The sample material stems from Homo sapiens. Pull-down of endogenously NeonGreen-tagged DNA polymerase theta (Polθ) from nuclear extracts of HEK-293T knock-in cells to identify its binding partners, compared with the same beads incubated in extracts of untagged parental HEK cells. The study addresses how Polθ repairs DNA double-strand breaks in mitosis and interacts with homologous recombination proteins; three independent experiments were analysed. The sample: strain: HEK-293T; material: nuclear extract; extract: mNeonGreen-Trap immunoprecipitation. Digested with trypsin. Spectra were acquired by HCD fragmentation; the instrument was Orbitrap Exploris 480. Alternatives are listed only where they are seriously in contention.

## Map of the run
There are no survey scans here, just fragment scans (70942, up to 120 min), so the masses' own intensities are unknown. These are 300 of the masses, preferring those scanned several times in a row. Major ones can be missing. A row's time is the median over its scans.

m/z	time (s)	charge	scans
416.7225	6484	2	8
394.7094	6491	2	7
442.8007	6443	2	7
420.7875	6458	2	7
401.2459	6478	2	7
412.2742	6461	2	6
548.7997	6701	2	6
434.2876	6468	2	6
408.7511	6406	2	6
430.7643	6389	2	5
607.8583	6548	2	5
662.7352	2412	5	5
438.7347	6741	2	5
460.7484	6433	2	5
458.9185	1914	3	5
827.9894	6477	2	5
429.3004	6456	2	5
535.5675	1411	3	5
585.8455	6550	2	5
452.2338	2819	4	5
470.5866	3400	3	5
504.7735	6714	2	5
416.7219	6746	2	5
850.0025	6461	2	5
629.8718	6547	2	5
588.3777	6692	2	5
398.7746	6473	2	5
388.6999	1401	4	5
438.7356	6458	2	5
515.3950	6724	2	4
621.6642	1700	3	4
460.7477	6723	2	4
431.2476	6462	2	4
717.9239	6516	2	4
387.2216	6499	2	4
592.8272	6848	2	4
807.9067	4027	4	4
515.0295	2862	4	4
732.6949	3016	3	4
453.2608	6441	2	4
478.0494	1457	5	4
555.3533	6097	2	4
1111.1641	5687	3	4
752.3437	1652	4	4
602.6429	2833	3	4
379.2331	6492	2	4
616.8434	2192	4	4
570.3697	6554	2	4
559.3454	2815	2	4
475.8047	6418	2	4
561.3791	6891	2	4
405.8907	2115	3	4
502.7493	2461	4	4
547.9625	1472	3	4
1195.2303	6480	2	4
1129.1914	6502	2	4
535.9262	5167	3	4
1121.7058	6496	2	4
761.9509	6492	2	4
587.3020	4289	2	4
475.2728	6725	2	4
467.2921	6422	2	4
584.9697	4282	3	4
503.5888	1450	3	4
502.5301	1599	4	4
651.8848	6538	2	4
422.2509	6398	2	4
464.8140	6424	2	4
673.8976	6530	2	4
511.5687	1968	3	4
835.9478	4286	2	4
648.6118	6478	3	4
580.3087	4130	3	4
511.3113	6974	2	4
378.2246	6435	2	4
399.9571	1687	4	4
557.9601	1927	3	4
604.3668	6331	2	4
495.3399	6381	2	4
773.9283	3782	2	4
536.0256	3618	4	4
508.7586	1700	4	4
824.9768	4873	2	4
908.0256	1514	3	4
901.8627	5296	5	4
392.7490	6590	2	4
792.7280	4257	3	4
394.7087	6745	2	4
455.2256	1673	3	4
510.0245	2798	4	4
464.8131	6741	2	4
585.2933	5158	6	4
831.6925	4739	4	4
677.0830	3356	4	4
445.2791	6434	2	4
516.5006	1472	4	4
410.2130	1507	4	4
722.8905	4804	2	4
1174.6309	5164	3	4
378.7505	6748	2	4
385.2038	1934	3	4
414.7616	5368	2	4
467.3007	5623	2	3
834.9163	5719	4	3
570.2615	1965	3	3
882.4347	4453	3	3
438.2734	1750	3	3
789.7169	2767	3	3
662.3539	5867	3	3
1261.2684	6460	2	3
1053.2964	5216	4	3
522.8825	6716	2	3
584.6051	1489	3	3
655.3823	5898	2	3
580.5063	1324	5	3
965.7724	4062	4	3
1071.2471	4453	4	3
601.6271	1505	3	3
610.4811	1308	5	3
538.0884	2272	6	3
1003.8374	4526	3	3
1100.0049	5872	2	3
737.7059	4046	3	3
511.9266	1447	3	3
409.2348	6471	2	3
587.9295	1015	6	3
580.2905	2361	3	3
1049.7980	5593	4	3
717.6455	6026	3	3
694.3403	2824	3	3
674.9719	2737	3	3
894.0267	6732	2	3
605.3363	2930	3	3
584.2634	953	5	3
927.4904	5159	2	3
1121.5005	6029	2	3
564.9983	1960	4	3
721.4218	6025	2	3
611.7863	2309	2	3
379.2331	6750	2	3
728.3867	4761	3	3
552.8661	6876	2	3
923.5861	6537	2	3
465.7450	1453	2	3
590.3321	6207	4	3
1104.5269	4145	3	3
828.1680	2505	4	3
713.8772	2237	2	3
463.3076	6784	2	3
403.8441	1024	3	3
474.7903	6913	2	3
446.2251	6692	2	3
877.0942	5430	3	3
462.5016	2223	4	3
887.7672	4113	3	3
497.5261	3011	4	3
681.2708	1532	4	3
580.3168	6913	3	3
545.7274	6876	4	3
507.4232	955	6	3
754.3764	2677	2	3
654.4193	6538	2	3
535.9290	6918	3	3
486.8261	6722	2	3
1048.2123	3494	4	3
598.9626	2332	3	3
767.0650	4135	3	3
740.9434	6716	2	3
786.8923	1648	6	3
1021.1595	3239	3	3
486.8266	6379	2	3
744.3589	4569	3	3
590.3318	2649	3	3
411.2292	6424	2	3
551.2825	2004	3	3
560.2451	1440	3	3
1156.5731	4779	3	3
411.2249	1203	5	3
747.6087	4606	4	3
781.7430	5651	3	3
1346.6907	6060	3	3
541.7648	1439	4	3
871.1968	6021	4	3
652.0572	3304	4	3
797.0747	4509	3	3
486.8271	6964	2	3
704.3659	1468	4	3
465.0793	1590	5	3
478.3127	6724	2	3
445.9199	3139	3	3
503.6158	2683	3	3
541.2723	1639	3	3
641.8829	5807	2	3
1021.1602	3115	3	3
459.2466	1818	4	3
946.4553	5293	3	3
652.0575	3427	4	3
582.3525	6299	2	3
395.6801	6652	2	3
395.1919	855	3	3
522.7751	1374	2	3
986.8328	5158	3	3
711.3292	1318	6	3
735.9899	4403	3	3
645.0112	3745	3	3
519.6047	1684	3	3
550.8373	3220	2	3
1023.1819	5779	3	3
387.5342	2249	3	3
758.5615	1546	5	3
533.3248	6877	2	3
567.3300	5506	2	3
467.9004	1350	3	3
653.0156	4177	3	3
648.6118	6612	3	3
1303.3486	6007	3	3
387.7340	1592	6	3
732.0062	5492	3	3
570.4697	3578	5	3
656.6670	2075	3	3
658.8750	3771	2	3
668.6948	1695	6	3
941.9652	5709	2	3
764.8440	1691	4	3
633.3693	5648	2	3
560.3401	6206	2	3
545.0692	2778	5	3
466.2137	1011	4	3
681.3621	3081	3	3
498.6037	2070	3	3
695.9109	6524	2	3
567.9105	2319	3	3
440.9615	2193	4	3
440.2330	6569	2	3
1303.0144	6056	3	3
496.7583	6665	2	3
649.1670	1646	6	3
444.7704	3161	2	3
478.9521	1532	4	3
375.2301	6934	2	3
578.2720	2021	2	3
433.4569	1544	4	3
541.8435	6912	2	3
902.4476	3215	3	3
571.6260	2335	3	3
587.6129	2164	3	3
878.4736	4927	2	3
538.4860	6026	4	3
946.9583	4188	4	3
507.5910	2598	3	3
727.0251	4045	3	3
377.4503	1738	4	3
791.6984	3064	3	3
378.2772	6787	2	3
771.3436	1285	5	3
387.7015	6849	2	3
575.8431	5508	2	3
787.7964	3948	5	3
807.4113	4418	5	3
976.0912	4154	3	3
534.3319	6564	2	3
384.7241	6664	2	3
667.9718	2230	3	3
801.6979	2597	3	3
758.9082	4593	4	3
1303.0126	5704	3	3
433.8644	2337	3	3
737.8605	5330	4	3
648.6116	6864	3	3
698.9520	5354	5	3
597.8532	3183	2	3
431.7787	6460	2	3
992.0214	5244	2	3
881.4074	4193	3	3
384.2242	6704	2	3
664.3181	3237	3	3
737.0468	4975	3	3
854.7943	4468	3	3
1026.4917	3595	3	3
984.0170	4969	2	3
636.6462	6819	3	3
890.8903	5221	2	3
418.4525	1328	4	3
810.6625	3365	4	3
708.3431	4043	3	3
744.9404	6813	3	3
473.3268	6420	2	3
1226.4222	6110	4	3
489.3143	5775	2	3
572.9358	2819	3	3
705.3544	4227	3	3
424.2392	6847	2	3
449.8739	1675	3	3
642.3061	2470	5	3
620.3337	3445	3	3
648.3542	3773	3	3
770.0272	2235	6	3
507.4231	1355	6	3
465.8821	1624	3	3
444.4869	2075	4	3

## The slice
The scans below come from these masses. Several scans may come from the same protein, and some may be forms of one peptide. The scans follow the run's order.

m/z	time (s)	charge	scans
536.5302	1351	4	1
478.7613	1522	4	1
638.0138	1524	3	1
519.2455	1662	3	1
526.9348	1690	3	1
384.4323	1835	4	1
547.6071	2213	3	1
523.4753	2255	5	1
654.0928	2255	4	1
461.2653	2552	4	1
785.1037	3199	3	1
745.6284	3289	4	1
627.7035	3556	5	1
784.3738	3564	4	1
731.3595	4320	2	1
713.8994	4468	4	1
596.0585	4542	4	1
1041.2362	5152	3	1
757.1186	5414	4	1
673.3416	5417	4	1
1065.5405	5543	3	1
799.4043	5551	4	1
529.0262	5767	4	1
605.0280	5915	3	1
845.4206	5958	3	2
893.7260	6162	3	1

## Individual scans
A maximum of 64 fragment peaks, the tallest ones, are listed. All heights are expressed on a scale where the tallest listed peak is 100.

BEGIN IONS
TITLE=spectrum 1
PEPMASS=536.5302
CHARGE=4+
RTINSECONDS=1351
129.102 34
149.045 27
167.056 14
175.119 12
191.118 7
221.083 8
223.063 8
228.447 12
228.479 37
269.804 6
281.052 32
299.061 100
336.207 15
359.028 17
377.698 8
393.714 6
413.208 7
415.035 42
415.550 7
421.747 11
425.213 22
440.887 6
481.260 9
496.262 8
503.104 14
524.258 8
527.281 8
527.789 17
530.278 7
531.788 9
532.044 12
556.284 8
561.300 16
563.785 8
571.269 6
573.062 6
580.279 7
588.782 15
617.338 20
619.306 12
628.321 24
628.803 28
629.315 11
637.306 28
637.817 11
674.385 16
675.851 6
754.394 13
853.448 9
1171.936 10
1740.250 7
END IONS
Fragment ions: 175.119 y1 +R, 336.207 y5 2+, 393.714 y6 2+ +D, 588.782 y10 2+, 637.306 y11 2+ +P, 425.213 y11 3+, 527.789 b10 2+, 580.279 y10-NH3 2+, 628.321 y11-H2O 2+, 628.803 y11-NH3 2+, 754.394 b7-NH3, 377.698 b7-NH3 2+, 853.448 b8-NH3
Leading candidate: KWKPSSGVPSTSDDSRRPR, 0.90

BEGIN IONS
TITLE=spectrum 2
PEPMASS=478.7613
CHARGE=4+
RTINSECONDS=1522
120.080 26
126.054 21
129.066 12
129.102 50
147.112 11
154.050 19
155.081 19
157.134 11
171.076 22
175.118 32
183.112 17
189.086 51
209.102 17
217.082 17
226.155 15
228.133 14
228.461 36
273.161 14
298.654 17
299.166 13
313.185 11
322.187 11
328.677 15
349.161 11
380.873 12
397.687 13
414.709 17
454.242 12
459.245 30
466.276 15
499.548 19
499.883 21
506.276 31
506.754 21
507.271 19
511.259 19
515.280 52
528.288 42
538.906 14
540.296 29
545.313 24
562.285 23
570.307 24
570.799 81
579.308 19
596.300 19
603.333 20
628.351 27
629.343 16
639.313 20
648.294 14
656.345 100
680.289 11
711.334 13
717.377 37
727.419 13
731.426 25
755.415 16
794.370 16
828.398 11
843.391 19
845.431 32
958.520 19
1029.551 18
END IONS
Fragment ions: 147.112 y1 +K, 466.276 y3 +YR, 603.333 y4 +H, 717.377 y5 +N, 845.431 y6 +Q, 958.520 y7 +L, 1029.551 y8 +A, 515.280 y8 2+, 579.308 y9 2+ +Q, 528.288 b5, 656.345 b6 +Q, 328.677 b6 2+, 755.415 b7 +V, 129.102 y1-H2O, 828.398 y6-NH3, 414.709 y6-NH3 2+, 570.799 y9-NH3 2+, 454.242 b4-NH3, 511.259 b5-NH3, 639.313 b6-NH3, 628.351 a6, 727.419 a7, 313.185 int. QAL
Leading candidate: QRVSGQVQALQNHYRK, 0.99

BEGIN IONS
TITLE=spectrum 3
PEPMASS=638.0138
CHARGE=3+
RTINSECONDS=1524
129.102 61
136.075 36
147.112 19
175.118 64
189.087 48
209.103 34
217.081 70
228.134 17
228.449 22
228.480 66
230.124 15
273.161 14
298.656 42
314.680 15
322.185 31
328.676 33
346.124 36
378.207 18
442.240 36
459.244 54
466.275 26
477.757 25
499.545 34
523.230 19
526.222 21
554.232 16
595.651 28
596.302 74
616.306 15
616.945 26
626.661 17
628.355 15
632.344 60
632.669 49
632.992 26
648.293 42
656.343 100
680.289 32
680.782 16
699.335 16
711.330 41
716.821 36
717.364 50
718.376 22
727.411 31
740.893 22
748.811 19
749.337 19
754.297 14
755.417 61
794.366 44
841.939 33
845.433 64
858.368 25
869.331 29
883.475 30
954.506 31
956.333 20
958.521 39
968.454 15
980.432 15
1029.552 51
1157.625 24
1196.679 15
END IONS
Same neutral mass as scan 2, at another charge and at about the same time. Recurring here: that scan's b6, b6 2+, b7, y1, y3, y6, y7 and y8.
Fragment ions: 147.112 y1 +K, 466.275 y3 +YR, 845.433 y6 +QNH, 958.521 y7 +L, 1029.552 y8 +A, 1157.625 y9 +Q, 656.343 b6, 328.676 b6 2+, 755.417 b7 +V, 378.207 b7 2+, 883.475 b8 +Q, 442.240 b8 2+, 954.506 b9 +A, 477.757 b9 2+, 129.102 y1-H2O, 632.344 prec-NH3 3+, 136.075 Y immonium
Leading candidate: QRVSGQVQALQNHYRK, 0.90
Looks chimeric with: SEEAHAEDSVM(ox)DHHFR, 3+, precursor 638.27. Ions: 175.118 y1, 217.081 b2, 322.185 y2, 346.124 b3, 459.244 y3, 596.302 y4, 711.330 y5, 754.297 b7, 858.368 y6

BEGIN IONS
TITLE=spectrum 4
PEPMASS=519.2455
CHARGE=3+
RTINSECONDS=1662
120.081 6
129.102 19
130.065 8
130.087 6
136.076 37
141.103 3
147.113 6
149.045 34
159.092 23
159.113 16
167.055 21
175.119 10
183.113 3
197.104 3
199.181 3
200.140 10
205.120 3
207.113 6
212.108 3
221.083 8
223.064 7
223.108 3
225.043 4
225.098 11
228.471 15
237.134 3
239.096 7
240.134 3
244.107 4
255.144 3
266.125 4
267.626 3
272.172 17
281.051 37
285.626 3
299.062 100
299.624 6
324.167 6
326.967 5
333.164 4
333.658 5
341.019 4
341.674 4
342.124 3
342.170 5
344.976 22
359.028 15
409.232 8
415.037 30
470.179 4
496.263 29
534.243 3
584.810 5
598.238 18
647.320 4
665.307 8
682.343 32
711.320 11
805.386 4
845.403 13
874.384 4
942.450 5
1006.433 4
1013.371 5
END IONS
Fragment ions: 175.119 y1 +R, 272.172 y2 +P, 409.232 y3 +H, 205.120 y3 2+, 496.263 y4 +S, 682.343 y5 +W, 341.674 y5 2+, 845.403 y6 +Y, 342.124 b3 +M(ox)GH, 470.179 b4 +Q, 598.238 b5 +Q, 299.624 b5 2+, 711.320 b6 +L, 874.384 b7 +Y, 255.144 y2-NH3, 665.307 y5-NH3, 333.164 y5-NH3 2+, 534.243 b5-CH4SO, 136.076 Y immonium, 159.092 W immonium
Leading candidate: M(ox)GHQQLYWSHPR, 0.99

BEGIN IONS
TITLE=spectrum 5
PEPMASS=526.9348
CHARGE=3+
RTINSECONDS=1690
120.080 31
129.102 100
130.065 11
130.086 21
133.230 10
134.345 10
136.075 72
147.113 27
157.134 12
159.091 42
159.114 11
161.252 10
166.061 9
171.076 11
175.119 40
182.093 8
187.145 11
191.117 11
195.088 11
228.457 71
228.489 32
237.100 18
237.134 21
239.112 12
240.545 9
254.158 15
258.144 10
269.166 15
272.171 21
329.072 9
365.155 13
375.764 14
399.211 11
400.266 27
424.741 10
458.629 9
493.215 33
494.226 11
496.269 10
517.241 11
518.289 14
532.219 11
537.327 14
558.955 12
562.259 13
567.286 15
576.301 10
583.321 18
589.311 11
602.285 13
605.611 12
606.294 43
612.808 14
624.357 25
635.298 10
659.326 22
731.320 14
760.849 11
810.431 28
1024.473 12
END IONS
Fragment ions: 147.113 y1 +K, 400.266 y3 +PR, 537.327 y4 +H, 269.166 y4 2+, 624.357 y5 +S, 810.431 y6 +W, 237.100 b2 +(ac)-GH, 365.155 b3 +Q, 493.215 b4 +Q, 606.294 b5 +L, 129.102 y1-H2O, 130.086 y1-NH3, 1024.473 b8-H2O, 136.075 Y immonium, 159.091 W immonium
Leading candidate: (ac)-GHQQLYWSHPRK, 0.99

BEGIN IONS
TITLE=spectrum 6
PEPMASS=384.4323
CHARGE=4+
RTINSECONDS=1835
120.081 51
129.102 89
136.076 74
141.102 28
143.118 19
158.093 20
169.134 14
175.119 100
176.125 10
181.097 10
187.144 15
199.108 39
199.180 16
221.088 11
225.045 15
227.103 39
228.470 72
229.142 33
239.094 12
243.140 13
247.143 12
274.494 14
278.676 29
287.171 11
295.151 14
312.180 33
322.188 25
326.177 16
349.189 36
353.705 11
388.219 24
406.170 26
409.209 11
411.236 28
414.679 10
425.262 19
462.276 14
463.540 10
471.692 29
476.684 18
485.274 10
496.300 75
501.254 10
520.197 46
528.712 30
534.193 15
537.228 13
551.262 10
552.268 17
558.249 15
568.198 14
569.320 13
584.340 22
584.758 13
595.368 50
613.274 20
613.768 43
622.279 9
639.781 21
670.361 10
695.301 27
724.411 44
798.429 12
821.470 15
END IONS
Fragment ions: 175.119 y1 +R, 322.188 y2 +F, 537.228 y8 2+, 622.279 y10 2+ +GL, 349.189 b3 +KYG, 462.276 b4 +L, 158.093 y1-NH3, 471.692 y7-NH3 2+, 528.712 y8-NH3 2+, 613.768 y10-NH3 2+, 695.301 y11-NH3 2+, 120.081 F immonium, 136.076 Y immonium, 176.125 y1 13C
Leading candidate: KYGLNM(ox)CRQCFR, 0.90

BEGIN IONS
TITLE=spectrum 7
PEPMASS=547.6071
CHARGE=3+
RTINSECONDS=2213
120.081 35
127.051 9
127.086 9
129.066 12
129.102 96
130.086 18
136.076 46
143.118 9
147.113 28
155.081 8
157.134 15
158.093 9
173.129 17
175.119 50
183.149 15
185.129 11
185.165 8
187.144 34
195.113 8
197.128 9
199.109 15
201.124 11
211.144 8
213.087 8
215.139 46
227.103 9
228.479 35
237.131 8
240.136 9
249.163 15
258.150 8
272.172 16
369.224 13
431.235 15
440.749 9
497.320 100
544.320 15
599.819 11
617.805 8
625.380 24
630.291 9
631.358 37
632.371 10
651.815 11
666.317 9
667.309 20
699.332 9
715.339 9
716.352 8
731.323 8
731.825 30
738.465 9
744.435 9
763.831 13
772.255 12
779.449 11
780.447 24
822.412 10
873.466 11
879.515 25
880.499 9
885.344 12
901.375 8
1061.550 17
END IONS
Fragment ions: 147.113 y1 +K, 497.320 y4 +PPR, 249.163 y4 2+, 625.380 y5 +Q, 738.465 y6 +L, 599.819 y12 2+, 211.144 b2 +LP, 129.102 y1-H2O, 130.086 y1-NH3, 885.344 b10-H2O, 183.149 a2
Leading candidate: LPECGSGDGSLQPPRK, 0.90

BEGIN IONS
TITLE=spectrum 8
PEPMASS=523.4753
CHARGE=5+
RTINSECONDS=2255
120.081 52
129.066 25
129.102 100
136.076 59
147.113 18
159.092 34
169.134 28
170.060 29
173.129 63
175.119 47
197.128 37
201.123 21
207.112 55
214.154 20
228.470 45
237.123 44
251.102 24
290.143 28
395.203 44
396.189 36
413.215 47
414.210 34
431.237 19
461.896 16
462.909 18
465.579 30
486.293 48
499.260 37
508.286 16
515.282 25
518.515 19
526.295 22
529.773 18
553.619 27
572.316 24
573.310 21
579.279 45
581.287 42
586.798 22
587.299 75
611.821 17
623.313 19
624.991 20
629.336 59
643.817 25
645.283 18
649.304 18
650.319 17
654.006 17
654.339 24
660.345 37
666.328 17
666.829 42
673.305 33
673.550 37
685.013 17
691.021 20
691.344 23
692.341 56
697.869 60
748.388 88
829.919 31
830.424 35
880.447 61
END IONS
Fragment ions: 175.119 y1 +R, 486.293 y8 2+, 572.316 y10 2+ +GD, 629.336 y11 2+ +N, 697.869 y12 2+ +H, 465.579 y12 3+, 748.388 y13 2+ +T, 499.260 y13 3+, 829.919 y14 2+ +Y, 553.619 y14 3+, 880.447 y15 2+ +T, 587.299 y15 3+, 624.991 y16 3+ +I, 654.006 y17 3+ +S, 413.215 b5, 526.295 b6 +I, 395.203 b5-H2O, 396.189 b5-NH3, 508.286 b6-H2O, 214.154 a2, 136.076 Y immonium, 654.339 y17 3+ 13C, 830.424 y14 2+ 13C
Leading candidate: QIGGGIQSITYTHNGDISRKPNTR, 0.99

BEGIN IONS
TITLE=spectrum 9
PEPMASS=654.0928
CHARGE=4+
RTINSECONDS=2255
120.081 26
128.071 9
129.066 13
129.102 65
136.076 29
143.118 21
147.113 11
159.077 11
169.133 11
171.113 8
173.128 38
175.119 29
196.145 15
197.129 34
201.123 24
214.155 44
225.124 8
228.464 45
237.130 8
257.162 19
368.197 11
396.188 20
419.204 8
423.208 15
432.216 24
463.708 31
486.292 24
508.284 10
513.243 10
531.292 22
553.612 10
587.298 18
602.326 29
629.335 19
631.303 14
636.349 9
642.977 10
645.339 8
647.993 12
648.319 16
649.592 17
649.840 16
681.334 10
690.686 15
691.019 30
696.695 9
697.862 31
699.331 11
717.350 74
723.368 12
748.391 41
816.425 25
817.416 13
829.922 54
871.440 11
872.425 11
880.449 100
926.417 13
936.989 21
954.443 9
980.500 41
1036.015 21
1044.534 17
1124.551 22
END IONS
The same neutral mass as scan 8, at another charge and at about the same time. Shared peaks include that scan's y8 2+, y11 2+, y12 2+, y13 2+, y14 2+, y14 3+, y15 2+ and y15 3+.
Fragment ions: 175.119 y1 +R, 486.292 y8 2+, 629.335 y11 2+ +NGD, 697.862 y12 2+ +H, 748.391 y13 2+ +T, 829.922 y14 2+ +Y, 553.612 y14 3+, 880.449 y15 2+ +T, 587.298 y15 3+, 936.989 y16 2+ +I, 980.500 y17 2+ +S, 1044.534 y18 2+ +Q, 696.695 y18 3+, 871.440 y15-H2O 2+, 1036.015 y18-NH3 2+, 225.124 b2-NH3, 396.188 b5-NH3, 508.284 b6-H2O, 636.349 b7-H2O, 723.368 b8-H2O, 214.155 a2, 649.592 prec-H2O 4+, 649.840 prec-NH3 4+, 143.118 int. IG-CO, 171.113 int. IG, 173.128 int. SI-CO, 201.123 int. SI, 136.076 Y immonium
Leading candidate: QIGGGIQSITYTHNGDISRKPNTR, 0.90

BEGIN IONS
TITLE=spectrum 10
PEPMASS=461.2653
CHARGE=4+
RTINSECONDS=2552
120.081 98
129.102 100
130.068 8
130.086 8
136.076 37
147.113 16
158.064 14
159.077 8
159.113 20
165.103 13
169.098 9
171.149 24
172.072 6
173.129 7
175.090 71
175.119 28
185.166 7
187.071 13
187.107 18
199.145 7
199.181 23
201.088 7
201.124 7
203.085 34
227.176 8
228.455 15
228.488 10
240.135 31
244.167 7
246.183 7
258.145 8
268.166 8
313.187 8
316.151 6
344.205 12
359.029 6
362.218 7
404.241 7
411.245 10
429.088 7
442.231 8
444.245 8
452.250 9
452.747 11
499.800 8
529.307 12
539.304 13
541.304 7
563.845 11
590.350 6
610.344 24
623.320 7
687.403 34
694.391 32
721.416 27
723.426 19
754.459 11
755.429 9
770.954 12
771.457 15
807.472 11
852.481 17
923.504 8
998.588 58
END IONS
Fragment ions: 147.113 y1 +K, 246.183 y2 +V, 590.350 y5 +SKE, 687.403 y6 +P, 344.205 y6 2+, 998.588 y9 +PTL, 499.800 y9 2+, 563.845 y10 2+ +K, 721.416 y13 2+ +SVE, 770.954 y14 2+ +V, 203.085 b2 +VC, 129.102 y1-H2O, 130.086 y1-NH3, 923.504 b9-H2O, 175.090 a2, 313.187 int. PSK, 316.151 int. SVE, 442.231 int. PSKE, 444.245 int. SVEK, 771.457 y14 2+ 13C
Leading candidate: VCVVSVEKPTLPSKEVK, 0.99
Looks chimeric with: FQDAAELAQHVR, 3+, precursor 462.24. Ions: 175.119 y1, 411.245 y3, 539.304 y4, 610.344 y5, 723.426 y6

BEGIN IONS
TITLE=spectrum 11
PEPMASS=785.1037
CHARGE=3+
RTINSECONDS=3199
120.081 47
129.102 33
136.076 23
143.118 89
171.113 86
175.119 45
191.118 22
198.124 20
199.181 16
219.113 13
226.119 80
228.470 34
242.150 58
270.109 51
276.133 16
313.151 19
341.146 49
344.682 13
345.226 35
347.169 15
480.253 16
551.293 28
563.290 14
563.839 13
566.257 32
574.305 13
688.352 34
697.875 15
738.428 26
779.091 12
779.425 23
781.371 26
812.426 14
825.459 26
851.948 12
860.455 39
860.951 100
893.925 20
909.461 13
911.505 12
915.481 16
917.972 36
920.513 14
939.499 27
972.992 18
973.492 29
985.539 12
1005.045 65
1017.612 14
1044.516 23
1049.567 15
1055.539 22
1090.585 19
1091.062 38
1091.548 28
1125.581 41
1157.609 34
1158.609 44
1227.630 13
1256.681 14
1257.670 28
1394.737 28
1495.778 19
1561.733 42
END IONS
Fragment ions: 175.119 y1 +R, 345.226 y3 +VA, 563.839 y10 2+, 985.539 y18 2+, 1049.567 y19 2+ +Q, 825.459 b7, 1227.630 b11, 1005.045 b18 2+, 911.505 y8-NH3, 120.081 b2-NH3 2+, 779.425 prec-NH3 3+
Leading candidate: VRQLQAESVSEVVVNRVDVAR, 0.90
Looks chimeric with: AVAFQNPQTHVIENLHAAAYR, 3+, precursor 784.07. Ions: 171.113 b2, 242.150 b3, 480.253 y4, 551.293 y5, 688.352 y6, 915.481 y8, 1157.609 y10, 1256.681 y11

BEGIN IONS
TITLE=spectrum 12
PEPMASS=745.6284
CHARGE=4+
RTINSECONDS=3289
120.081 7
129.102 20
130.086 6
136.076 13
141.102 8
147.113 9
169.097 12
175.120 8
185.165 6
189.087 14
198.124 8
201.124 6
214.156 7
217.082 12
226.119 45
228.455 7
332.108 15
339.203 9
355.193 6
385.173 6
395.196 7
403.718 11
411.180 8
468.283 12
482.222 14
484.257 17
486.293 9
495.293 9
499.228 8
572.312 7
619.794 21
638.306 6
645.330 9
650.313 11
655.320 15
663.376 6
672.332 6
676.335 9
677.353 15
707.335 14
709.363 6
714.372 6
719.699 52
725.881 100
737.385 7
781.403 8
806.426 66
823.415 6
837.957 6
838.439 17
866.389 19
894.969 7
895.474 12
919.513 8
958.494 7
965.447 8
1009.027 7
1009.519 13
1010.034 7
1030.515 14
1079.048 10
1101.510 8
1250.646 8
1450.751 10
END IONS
Fragment ions: 175.120 y1 +R, 572.312 y6, 709.363 y7 +H, 355.193 y7 2+, 806.426 y8 +P, 403.718 y8 2+, 919.513 y9 +L, 677.353 y13 2+, 1450.751 y14 +P, 725.881 y14 2+, 484.257 y14 3+, 838.439 y16 2+ +PQ, 1030.515 y20 2+, 1079.048 y21 2+ +P, 719.699 y21 3+, 499.228 b5, 655.320 b7 +GV, 823.415 b9 +PA, 781.403 y15-NH3 2+, 638.306 b7-NH3, 141.102 int. PA-CO, 169.097 int. PA, 189.087 int. SE-CO, 198.124 int. PQ-CO, 217.082 int. SE, 226.119 int. PQ, 339.203 int. PQL, 385.173 int. PSEA, 395.196 int. PPEA, 482.222 int. PPSEA, 495.293 int. PQLGV, 645.330 int. PPEAHL
Leading candidate: GCPQLGVPAPPSEAPQPPEAHLPHSAAPAR, 0.90

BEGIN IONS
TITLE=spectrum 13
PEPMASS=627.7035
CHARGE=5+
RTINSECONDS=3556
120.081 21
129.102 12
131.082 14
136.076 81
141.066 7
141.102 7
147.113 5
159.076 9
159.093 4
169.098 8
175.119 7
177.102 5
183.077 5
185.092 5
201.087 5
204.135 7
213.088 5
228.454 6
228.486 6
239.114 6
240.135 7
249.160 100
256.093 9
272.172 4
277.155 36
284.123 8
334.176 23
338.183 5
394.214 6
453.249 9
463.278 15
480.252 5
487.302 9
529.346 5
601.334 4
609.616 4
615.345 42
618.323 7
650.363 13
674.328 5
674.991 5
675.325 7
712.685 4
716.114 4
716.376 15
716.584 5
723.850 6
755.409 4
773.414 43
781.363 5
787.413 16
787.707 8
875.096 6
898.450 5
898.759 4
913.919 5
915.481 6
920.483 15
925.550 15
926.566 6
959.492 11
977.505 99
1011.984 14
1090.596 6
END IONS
Fragment ions: 175.119 y1 +R, 487.302 y5, 650.363 y6 +Y, 394.214 y7 2+ +H, 915.481 y8 +Q, 723.850 y14 2+, 781.363 y15 2+ +D, 913.919 y17 2+ +HQ, 609.616 y17 3+, 1011.984 y19 2+ +PV, 674.991 y19 3+, 712.685 y20 3+ +L, 159.076 b2 +AS, 141.066 b2-H2O, 256.093 b3-H2O, 131.082 a2, 240.135 int. PAA, 284.123 int. DPA, 338.183 int. SHL, 136.076 Y immonium, 675.325 y19 3+ 13C
Leading candidate: ASDPAAYVSHLPVHQDGSCNGLQHYAALGR, 0.90
Looks chimeric with: YLGFGTPSNLGK, 2+, precursor 627.33. Ions: 147.113 y1, 204.135 y2, 277.155 b2, 334.176 b3, 615.345 y6, 773.414 y8, 920.483 y9, 977.505 y10, 1090.596 y11

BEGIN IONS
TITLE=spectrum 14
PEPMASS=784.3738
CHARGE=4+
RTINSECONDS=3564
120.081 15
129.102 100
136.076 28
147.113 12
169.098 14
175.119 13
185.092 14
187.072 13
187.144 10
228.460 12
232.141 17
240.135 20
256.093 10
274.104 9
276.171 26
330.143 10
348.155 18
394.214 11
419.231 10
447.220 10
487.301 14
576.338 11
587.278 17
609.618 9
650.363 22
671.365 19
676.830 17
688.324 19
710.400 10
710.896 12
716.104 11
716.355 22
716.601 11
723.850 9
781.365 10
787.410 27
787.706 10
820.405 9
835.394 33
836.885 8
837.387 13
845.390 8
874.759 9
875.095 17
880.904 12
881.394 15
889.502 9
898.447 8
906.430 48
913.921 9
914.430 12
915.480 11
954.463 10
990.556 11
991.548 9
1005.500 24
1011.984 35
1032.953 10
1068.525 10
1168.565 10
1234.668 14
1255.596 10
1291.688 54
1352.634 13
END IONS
Same neutral mass as scan 13, at another charge and at about the same time. The peaks in common include that scan's y6, y7 2+, y8, y14 2+, y15 2+, y17 2+, y17 3+ and y19 2+.
Fragment ions: 175.119 y1 +R, 232.141 y2 +G, 487.301 y5 +AAL, 650.363 y6 +Y, 394.214 y7 2+ +H, 915.480 y8 +Q, 723.850 y14 2+, 781.365 y15 2+ +D, 845.390 y16 2+ +Q, 913.921 y17 2+ +H, 609.618 y17 3+, 1011.984 y19 2+ +PV, 1068.525 y20 2+ +L, 820.405 y23 3+ +VSH, 874.759 y24 3+ +Y, 898.447 y25 3+ +A, 954.463 y27 3+ +PA, 716.104 y27 4+, 274.104 b3 +ASD, 836.885 y16-NH3 2+, 256.093 b3-H2O, 240.135 int. PAA, 419.231 int. YAAL, 136.076 Y immonium, 716.355 y27 4+ 13C, 716.601 y27 4+ 13C2, 837.387 y16-NH3 2+ 13C, 875.095 y24 3+ 13C, 914.430 y17 2+ 13C
Leading candidate: ASDPAAYVSHLPVHQDGSCNGLQHYAALGR, 0.99
Looks chimeric with: ITPSYVAFTPEGER, 2+, precursor 783.89. Ions: 587.278 y5, 688.324 y6, 835.394 y7, 906.430 y8, 1005.500 y9, 1168.565 y10, 1255.596 y11

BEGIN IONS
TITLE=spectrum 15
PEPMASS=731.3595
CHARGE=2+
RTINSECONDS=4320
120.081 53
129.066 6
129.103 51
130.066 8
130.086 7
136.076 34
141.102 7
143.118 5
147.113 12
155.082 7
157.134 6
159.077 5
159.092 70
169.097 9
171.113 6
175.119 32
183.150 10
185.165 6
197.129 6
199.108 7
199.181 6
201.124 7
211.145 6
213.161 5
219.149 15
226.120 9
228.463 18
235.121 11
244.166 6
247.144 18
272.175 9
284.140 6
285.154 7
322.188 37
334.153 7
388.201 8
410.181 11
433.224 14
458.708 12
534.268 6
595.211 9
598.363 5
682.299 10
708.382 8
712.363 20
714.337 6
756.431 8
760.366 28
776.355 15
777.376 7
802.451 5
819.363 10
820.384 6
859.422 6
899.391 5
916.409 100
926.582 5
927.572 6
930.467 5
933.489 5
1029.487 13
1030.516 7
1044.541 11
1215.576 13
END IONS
Fragment ions: 175.119 y1 +R, 322.188 y2 +F, 682.299 y5 +NMD, 819.363 y6 +H, 410.181 y6 2+, 916.409 y7 +P, 458.708 y7 2+, 1029.487 y8 +L, 1215.576 y9 +W, 247.144 b2 +VF, 433.224 b3 +W, 899.391 y7-NH3, 219.149 a2, 183.150 int. LP-CO, 211.145 int. LP, 235.121 int. PH, 334.153 int. FW, 120.081 F immonium, 159.092 W immonium
Leading candidate: VFWLPHNMDFR, 0.99

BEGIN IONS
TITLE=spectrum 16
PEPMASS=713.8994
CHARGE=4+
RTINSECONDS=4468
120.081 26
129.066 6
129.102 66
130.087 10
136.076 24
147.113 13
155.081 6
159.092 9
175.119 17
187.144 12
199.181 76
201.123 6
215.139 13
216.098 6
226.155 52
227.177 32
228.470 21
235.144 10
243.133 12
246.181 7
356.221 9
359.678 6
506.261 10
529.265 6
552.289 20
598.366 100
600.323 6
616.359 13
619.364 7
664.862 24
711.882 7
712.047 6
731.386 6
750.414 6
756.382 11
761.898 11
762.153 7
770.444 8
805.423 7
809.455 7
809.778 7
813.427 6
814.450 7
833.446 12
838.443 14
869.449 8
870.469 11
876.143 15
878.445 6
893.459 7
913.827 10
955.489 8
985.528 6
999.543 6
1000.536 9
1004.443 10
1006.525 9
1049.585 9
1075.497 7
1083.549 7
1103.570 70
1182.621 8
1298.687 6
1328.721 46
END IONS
Fragment ions: 147.113 y1 +K, 246.181 y2 +V, 616.359 y5 +LEQ, 731.386 y6 +D, 878.445 y7 +F, 1006.525 y9 +GA, 1103.570 y10 +P, 552.289 y10 2+, 1328.721 y12 +PK, 664.862 y12 2+, 985.528 y18 2+, 1049.585 y19 2+ +K, 809.455 y22 3+ +SQL, 876.143 y24 3+ +EA, 913.827 y25 3+ +L, 227.177 b2 +IL, 356.221 b3 +E, 129.102 y1-H2O, 130.087 y1-NH3, 598.366 y5-H2O, 805.423 y15-NH3 2+, 199.181 a2, 129.066 int. GA, 155.081 int. PG, 187.144 int. TL-CO, 215.139 int. TL, 216.098 int. SQ, 226.155 int. PK, 243.133 int. LE, 120.081 F immonium
Leading candidate: ILEASQLKETLQAVPKPGAFDLEQVK, 0.99

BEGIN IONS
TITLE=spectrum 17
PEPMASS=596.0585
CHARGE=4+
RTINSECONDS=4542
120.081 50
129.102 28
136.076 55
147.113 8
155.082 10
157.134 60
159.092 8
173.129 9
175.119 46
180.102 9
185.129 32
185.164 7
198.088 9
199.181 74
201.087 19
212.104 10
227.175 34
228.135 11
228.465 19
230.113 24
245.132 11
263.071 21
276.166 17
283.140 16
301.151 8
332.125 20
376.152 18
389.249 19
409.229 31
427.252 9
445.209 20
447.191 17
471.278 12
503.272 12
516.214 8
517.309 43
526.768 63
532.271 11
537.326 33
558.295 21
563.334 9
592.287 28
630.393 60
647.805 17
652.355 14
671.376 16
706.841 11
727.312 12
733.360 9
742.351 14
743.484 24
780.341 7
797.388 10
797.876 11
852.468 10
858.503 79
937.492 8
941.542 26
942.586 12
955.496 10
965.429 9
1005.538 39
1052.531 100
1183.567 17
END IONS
Fragment ions: 175.119 y1 +R, 409.229 y3 +PH, 537.326 y4 +K, 652.355 y5 +D, 852.468 y7 +SL, 1052.531 y9 +PC, 526.768 y9 2+, 1183.567 y10 +M, 592.287 y10 2+, 706.841 y12 2+ +TQ, 227.175 b2 +LL, 427.252 b4 +AE, 558.295 b5 +M, 671.376 b6 +L, 647.805 y11-NH3 2+, 733.360 y13-H2O 2+, 797.388 y14-H2O 2+, 797.876 y14-NH3 2+, 199.181 a2, 283.140 int. QAT-H2O, 301.151 int. QAT, 332.125 int. AEM, 445.209 int. LAEM, 516.214 int. PCSLD
Leading candidate: LLAEMLVQATQMPCSLDKPHR, 0.99
Looks chimeric with: ALM(ox)DLLQLTR, 2+, precursor 595.33. Ions: 185.129 b2, 276.166 y2, 389.249 y3, 447.191 b4, 517.309 y4, 630.393 y5, 858.503 y7, 1005.538 y8

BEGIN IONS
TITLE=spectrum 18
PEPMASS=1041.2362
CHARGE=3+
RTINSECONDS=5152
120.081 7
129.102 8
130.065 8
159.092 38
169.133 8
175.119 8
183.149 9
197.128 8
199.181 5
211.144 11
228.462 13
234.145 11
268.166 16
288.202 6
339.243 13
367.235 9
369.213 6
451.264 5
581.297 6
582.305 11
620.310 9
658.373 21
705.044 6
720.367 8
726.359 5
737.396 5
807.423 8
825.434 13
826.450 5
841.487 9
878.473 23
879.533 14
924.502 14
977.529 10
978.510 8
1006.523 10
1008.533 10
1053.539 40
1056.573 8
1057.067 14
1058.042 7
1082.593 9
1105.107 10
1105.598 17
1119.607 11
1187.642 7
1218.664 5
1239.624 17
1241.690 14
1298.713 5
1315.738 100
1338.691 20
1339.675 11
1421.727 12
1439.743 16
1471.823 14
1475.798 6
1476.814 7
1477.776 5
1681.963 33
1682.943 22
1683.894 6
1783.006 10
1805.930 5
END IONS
Fragment ions: 234.145 y2 +SK, 878.473 y7, 1006.523 y8 +Q, 1119.607 y9 +I, 1218.664 y10 +V, 1315.738 y11 +P, 658.373 y11 2+, 1471.823 y13 +GV, 1681.963 y15 +PL, 841.487 y15 2+, 1783.006 y16 +T, 1241.690 y22 2+, 451.264 b4, 582.305 b5 +M, 726.359 b7 +GS, 825.434 b8 +V, 924.502 b9 +V, 1053.539 b10 +E, 1239.624 b11 +W, 620.310 b11 2+, 1338.691 b12 +V, 1439.743 b13 +T, 720.367 b13 2+, 1805.930 b17, 129.102 y1-H2O, 1298.713 y11-NH3, 807.423 b8-H2O, 1421.727 b13-H2O, 199.181 a2, 169.133 int. VP-CO, 183.149 int. PL-CO, 197.128 int. VP, 211.144 int. PL, 268.166 int. PLG, 367.235 int. PLGV, 369.213 int. TPLG, 159.092 W immonium
Leading candidate: LISHMGSVVEWVTPLGVPVIQPYRLDSK with an M+1 precursor, 0.99

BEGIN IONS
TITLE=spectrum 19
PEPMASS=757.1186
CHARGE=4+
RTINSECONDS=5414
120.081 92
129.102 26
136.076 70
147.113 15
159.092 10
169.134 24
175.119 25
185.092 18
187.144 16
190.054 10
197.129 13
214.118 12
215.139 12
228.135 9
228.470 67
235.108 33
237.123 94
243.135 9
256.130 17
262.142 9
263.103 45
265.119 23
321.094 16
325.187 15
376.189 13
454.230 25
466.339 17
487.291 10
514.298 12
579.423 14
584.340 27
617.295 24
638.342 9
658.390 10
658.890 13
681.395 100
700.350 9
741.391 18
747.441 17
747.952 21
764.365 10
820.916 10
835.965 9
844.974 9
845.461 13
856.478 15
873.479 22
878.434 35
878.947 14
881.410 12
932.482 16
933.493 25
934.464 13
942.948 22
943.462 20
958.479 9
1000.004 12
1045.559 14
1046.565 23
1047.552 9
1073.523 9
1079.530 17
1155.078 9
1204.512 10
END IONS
Fragment ions: 147.113 y1 +K, 262.142 y2 +D, 487.291 y4 +PK, 584.340 y5 +P, 681.395 y6 +P, 820.916 y14 2+, 878.434 y15 2+ +D, 942.948 y16 2+ +E, 265.119 b2 +TY, 881.410 b7, 129.102 y1-H2O, 1046.565 y9-H2O, 1047.552 y9-NH3, 237.123 a2, 169.134 int. PV-CO, 197.129 int. PV, 215.139 int. LE-CO, 228.135 int. VQ, 243.135 int. LE, 325.187 int. PVQ, 454.230 int. PVQE, 617.295 int. PVQEY, 764.365 int. PVQEYF, 120.081 F immonium, 136.076 Y immonium
Leading candidate: TYPVQEYFLEDCIQMTHFVPPPKDK, 0.90

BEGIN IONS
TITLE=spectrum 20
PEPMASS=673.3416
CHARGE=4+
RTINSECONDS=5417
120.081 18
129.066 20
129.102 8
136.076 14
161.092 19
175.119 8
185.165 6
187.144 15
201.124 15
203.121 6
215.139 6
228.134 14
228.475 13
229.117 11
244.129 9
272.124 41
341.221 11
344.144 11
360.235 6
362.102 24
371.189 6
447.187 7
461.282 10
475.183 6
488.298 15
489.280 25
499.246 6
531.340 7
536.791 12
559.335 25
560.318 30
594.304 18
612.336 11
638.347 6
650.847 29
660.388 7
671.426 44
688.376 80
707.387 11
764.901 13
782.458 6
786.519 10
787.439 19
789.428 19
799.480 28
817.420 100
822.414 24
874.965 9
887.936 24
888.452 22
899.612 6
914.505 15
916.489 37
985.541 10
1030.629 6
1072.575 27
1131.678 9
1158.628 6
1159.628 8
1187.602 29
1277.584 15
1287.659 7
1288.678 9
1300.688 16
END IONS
Fragment ions: 360.235 y3 +GRK, 461.282 y4 +T, 671.426 y6 +PL, 799.480 y7 +Q, 914.505 y8 +D, 985.541 y9 +A, 1072.575 y10 +S, 536.791 y10 2+, 1187.602 y11 +D, 594.304 y11 2+, 1300.688 y12 +L, 650.847 y12 2+, 707.387 y13 2+ +I, 764.901 y14 2+ +D, 822.414 y15 2+ +D, 887.936 y16 2+ +M, 488.298 b4, 559.335 b5 +A, 688.376 b6 +E, 817.420 b7 +E, 916.489 b8 +V, 1277.584 b11 +MDD, 129.102 y1-H2O, 782.458 y7-NH3, 531.340 a5, 660.388 a6, 789.428 a7, 187.144 int. LT-CO, 201.124 int. EV-CO, 215.139 int. LT, 229.117 int. EV, 344.144 int. DDI, 362.102 int. MDD, 475.183 int. EVMD, 120.081 F immonium
Leading candidate: RLAFAEEVMDDILDSADQPLTGRK, 0.99

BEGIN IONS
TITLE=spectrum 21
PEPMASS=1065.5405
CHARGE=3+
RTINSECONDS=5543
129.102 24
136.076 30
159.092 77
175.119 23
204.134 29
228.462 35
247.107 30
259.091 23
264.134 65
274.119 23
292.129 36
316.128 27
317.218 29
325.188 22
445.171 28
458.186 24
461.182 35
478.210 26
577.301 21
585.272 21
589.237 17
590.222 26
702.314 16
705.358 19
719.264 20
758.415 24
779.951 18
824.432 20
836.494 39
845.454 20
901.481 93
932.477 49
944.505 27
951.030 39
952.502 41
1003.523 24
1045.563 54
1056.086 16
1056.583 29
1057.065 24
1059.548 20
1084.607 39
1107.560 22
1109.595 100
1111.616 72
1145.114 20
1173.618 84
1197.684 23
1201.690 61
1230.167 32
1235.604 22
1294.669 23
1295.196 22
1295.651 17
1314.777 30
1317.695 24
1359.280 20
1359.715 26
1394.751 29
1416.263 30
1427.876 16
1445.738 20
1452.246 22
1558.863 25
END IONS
Fragment ions: 204.134 y2 +GK, 317.218 y3 +L, 577.301 y5 +ME, 705.358 y6 +Q, 901.481 y8 +PV, 1111.616 y10 +PL, 1394.751 y12 +PW, 1109.595 y19 2+, 1145.114 y20 2+ +A, 1173.618 y21 2+ +G, 1230.167 y22 2+ +L, 1294.669 y23 2+ +E, 1452.246 y25 2+ +WE, 292.129 b2 +QY, 478.210 b3 +W, 129.102 y1-H2O, 952.502 y16-NH3 2+, 274.119 b2-H2O, 461.182 b3-NH3, 589.237 b4-H2O, 590.222 b4-NH3, 719.264 b5-NH3, 264.134 a2, 259.091 int. EE, 316.128 int. WE, 325.188 int. PVQ, 445.171 int. WEE, 585.272 int. PVQME, 136.076 Y immonium, 159.092 W immonium
Leading candidate: QYWEELGAPEALREQPWPLPVQMELGK, 0.99

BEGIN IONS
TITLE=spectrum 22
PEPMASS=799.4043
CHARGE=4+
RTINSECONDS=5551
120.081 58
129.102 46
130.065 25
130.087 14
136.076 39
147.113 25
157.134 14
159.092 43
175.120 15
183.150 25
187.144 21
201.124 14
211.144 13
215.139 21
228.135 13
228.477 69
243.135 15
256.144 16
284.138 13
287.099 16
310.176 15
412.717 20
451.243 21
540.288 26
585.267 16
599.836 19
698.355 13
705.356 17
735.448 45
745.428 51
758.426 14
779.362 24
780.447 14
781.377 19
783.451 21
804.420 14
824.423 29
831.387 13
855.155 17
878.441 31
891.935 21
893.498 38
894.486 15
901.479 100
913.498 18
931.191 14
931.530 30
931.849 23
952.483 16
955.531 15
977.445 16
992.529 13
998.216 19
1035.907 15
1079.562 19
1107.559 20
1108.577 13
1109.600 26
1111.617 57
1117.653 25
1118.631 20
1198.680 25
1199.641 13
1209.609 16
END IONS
Same neutral mass as scan 21, in a different charge state and at about the same time. Recurring here: scan 21's y6, y8, y10 and y19 2+.
Fragment ions: 147.113 y1 +K, 705.356 y6, 804.420 y7 +V, 901.479 y8 +P, 451.243 y8 2+, 1111.617 y10 +PL, 1109.600 y19 2+, 977.445 b8, 129.102 y1-H2O, 130.087 y1-NH3, 891.935 b15-H2O 2+, 585.267 int. PVQME, 698.355 int. PVQMEL, 136.076 Y immonium, 159.092 W immonium
Leading candidate: QYWEELGAPEALREQPWPLPVQMELGK, 0.60; else another sequence or form, 0.40

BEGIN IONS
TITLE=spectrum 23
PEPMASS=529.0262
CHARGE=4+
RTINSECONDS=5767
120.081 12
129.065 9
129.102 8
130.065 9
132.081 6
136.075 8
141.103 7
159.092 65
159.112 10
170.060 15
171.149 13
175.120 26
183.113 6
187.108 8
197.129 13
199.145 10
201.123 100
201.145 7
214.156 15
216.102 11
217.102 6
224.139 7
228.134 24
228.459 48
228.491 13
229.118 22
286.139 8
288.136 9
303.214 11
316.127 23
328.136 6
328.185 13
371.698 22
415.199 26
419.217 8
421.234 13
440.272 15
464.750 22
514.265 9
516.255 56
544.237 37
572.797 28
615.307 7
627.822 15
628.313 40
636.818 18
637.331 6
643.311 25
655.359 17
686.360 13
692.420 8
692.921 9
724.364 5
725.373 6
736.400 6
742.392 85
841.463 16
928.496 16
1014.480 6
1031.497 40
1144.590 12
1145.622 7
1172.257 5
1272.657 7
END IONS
Fragment ions: 175.120 y1 +R, 303.214 y2 +K, 440.272 y3 +H, 655.359 y5 +SQ, 328.185 y5 2+, 742.392 y6 +S, 371.698 y6 2+, 841.463 y7 +V, 421.234 y7 2+, 928.496 y8 +S, 464.750 y8 2+, 1031.497 y9 +C, 516.255 y9 2+, 1144.590 y10 +I, 572.797 y10 2+, 1272.657 y11 +Q, 636.818 y11 2+, 686.360 y12 2+ +V, 229.118 b2 +DL, 415.199 b3 +W, 544.237 b4 +E, 643.311 b5 +V, 725.373 y6-NH3, 1014.480 y9-NH3, 627.822 y11-H2O 2+, 628.313 y11-NH3 2+, 724.364 b6-H2O, 201.123 a2, 159.112 int. SV-CO, 171.149 int. VV-CO, 187.108 int. SV, 199.145 int. VV, 217.102 int. IC, 228.134 int. VQ, 288.136 int. WE-CO, 316.127 int. WE, 514.265 int. WEVV, 159.092 W immonium
Leading candidate: DLWEVVVQICSVSSQHKR, 0.99

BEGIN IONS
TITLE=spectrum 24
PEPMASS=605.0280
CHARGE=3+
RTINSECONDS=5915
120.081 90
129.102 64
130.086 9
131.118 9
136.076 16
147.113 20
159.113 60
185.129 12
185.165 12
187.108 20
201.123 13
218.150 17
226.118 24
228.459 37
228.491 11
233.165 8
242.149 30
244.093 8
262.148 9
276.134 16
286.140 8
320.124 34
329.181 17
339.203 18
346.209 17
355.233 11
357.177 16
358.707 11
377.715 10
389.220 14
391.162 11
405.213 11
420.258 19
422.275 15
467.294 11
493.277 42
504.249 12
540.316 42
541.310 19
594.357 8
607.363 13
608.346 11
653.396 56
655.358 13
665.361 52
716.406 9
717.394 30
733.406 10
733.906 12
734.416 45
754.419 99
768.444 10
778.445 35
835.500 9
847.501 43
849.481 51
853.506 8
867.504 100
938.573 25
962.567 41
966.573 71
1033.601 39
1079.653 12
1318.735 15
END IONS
Fragment ions: 147.113 y1 +K, 218.150 y2 +A, 346.209 y3 +Q, 493.277 y4 +F, 734.416 y6 +QL, 847.501 y7 +L, 754.419 b7, 377.715 b7 2+, 867.504 b8 +L, 966.573 b9 +V, 1079.653 b10 +L, 129.102 y1-H2O, 130.086 y1-NH3, 201.123 y2-NH3, 329.181 y3-NH3, 717.394 y6-NH3, 938.573 a9, 242.149 int. LQ, 276.134 int. FQ, 355.233 int. LQL, 389.220 int. QLF, 120.081 F immonium
Leading candidate: VNGRVLDLVLQLFQAK, 0.99
Looks chimeric with: SVKPQILSVFGDIALAIGGEFKK, 4+, precursor 605.10. Ions: 187.108 b2, 422.275 y3, 540.316 b5, 653.396 b6, 665.361 y6, 778.445 y7, 849.481 y8, 962.567 y9, 1033.601 y10, 1318.735 y13

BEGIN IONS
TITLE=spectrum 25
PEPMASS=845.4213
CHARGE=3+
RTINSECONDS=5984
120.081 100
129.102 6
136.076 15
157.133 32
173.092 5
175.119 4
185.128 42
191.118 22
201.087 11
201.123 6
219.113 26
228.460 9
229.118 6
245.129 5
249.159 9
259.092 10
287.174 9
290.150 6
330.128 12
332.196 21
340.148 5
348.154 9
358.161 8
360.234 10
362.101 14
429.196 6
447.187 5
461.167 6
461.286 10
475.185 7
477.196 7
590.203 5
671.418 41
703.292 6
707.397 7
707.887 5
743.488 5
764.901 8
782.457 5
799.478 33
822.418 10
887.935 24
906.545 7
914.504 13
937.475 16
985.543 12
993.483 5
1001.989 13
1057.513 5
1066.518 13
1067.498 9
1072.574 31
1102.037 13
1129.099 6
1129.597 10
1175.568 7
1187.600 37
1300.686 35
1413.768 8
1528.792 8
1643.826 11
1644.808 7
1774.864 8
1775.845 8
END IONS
Compared with scan 20, the neutral mass is about 156.10 Da lighter. Recurring here: scan 20's y8, y9, y10, y11, y12, y14 2+, y15 2+ and y16 2+. Shifted by that mass: scan 20's b4 to 332.196 (b3 here).
Fragment ions: 360.234 y3 +GRK, 461.286 y4 +T, 671.418 y6 +PL, 799.478 y7 +Q, 914.504 y8 +D, 985.543 y9 +A, 1072.574 y10 +S, 1187.600 y11 +D, 1300.686 y12 +L, 1413.768 y13 +I, 1528.792 y14 +D, 764.901 y14 2+, 1643.826 y15 +D, 822.418 y15 2+, 1774.864 y16 +M, 887.935 y16 2+, 937.475 y17 2+ +V, 1001.989 y18 2+ +E, 1066.518 y19 2+ +E, 1102.037 y20 2+ +A, 1175.568 y21 2+ +F, 185.128 b2 +LA, 332.196 b3 +F, 129.102 y1-H2O, 782.457 y7-NH3, 993.483 y18-NH3 2+, 1057.513 y19-H2O 2+, 157.133 a2, 173.092 int. AE-CO, 191.118 int. AF-CO, 201.087 int. AE, 201.123 int. EV-CO, 219.113 int. AF, 229.118 int. EV, 259.092 int. EE, 290.150 int. AFA, 330.128 int. AEE, 340.148 int. EEV-H2O, 348.154 int. FAE, 358.161 int. EEV, 362.101 int. MDD, 429.196 int. AEEV, 461.167 int. VMDD, 475.185 int. EVMD, 477.196 int. FAEE, 120.081 F immonium
Leading candidate: LAFAEEVMDDILDSADQPLTGRK, 0.99

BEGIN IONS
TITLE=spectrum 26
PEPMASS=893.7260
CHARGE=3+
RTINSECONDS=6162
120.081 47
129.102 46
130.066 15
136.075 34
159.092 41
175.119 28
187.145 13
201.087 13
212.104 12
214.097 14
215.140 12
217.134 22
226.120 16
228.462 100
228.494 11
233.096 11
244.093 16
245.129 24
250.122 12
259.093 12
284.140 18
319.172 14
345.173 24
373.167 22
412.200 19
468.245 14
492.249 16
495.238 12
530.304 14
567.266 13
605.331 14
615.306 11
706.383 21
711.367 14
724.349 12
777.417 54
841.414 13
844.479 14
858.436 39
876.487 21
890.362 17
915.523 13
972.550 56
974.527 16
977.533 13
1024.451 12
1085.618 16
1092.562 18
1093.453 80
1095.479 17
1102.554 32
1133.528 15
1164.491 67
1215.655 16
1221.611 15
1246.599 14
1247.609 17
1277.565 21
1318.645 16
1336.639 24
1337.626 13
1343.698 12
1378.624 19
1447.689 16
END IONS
Fragment ions: 175.119 y1 +R, 530.304 y5, 1093.453 y10, 1164.491 y11 +A, 1277.565 y12 +L, 1378.624 y13 +T, 1024.451 y18 2+, 373.167 b2 +WW, 345.173 a2, 412.200 int. PWQ, 159.092 W immonium
Leading candidate: WWMGAEEPWQTLACCM(ox)E(-h2o)VANAVR, 0.35; else another sequence or form, 0.65

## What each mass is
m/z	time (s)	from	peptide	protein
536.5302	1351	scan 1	KWKPSSGVPSTSDDSRRPR	ZCRB1
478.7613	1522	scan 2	QRVSGQVQALQNHYRK	POLRMT
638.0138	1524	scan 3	QRVSGQVQALQNHYRK	POLRMT
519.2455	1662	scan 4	M(ox)GHQQLYWSHPR	RPS29
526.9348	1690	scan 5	(ac)-GHQQLYWSHPRK	RPS29
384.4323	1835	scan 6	KYGLNM(ox)CRQCFR	RPS29
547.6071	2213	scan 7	LPECGSGDGSLQPPRK	POLRMT
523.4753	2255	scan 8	QIGGGIQSITYTHNGDISRKPNTR	POLRMT
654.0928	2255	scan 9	QIGGGIQSITYTHNGDISRKPNTR	POLRMT
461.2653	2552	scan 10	VCVVSVEKPTLPSKEVK	POLRMT
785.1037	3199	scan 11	VRQLQAESVSEVVVNRVDVAR	POLRMT
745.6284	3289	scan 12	GCPQLGVPAPPSEAPQPPEAHLPHSAAPAR	POLRMT
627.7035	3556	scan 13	ASDPAAYVSHLPVHQDGSCNGLQHYAALGR	POLRMT
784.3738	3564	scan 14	ASDPAAYVSHLPVHQDGSCNGLQHYAALGR	POLRMT
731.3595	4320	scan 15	VFWLPHNMDFR	POLRMT
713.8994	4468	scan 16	ILEASQLKETLQAVPKPGAFDLEQVK	POLRMT
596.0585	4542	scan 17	LLAEMLVQATQMPCSLDKPHR	POLRMT
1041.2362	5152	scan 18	LISHMGSVVEWVTPLGVPVIQPYRLDSK with an M+1 precursor	POLRMT
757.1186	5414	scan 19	TYPVQEYFLEDCIQMTHFVPPPKDK	DHX9
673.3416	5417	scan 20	RLAFAEEVMDDILDSADQPLTGRK	POLRMT
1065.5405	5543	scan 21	QYWEELGAPEALREQPWPLPVQMELGK	POLRMT
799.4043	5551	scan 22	QYWEELGAPEALREQPWPLPVQMELGK (uncertain)	POLRMT, if the peptide is right
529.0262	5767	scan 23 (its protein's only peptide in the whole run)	DLWEVVVQICSVSSQHKR	INTS8 (rests on one peptide)
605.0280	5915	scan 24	VNGRVLDLVLQLFQAK	POLRMT
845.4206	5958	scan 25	LAFAEEVMDDILDSADQPLTGRK	POLRMT
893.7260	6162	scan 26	WWMGAEEPWQTLACCM(ox)E(-h2o)VANAVR (only a guess)	POLRMT, if the peptide is right

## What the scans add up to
- Scans 2, 3, 7, 8, 9, 10, 11, 12, 13, 14, 15, 16, 17, 18, 20, 21, 24 and 25: 15 peptides of DNA-directed RNA polymerase, mitochondrial (POLRMT, O00411). These scans cover residues 70-106, 412-428, 517-532, 551-598, 709-754, 793-803, 860-883, 907-936, 1060-1087, 1090-1113 and 1198-1223 of its 1230 residues. Scans 22 and 26 may belong here too.
- Scans 4, 5 and 6: 3 peptides of Small ribosomal subunit protein uS14 (RPS29, P62273). These scans cover residues 1-13 and 33-44 of its 56 residues.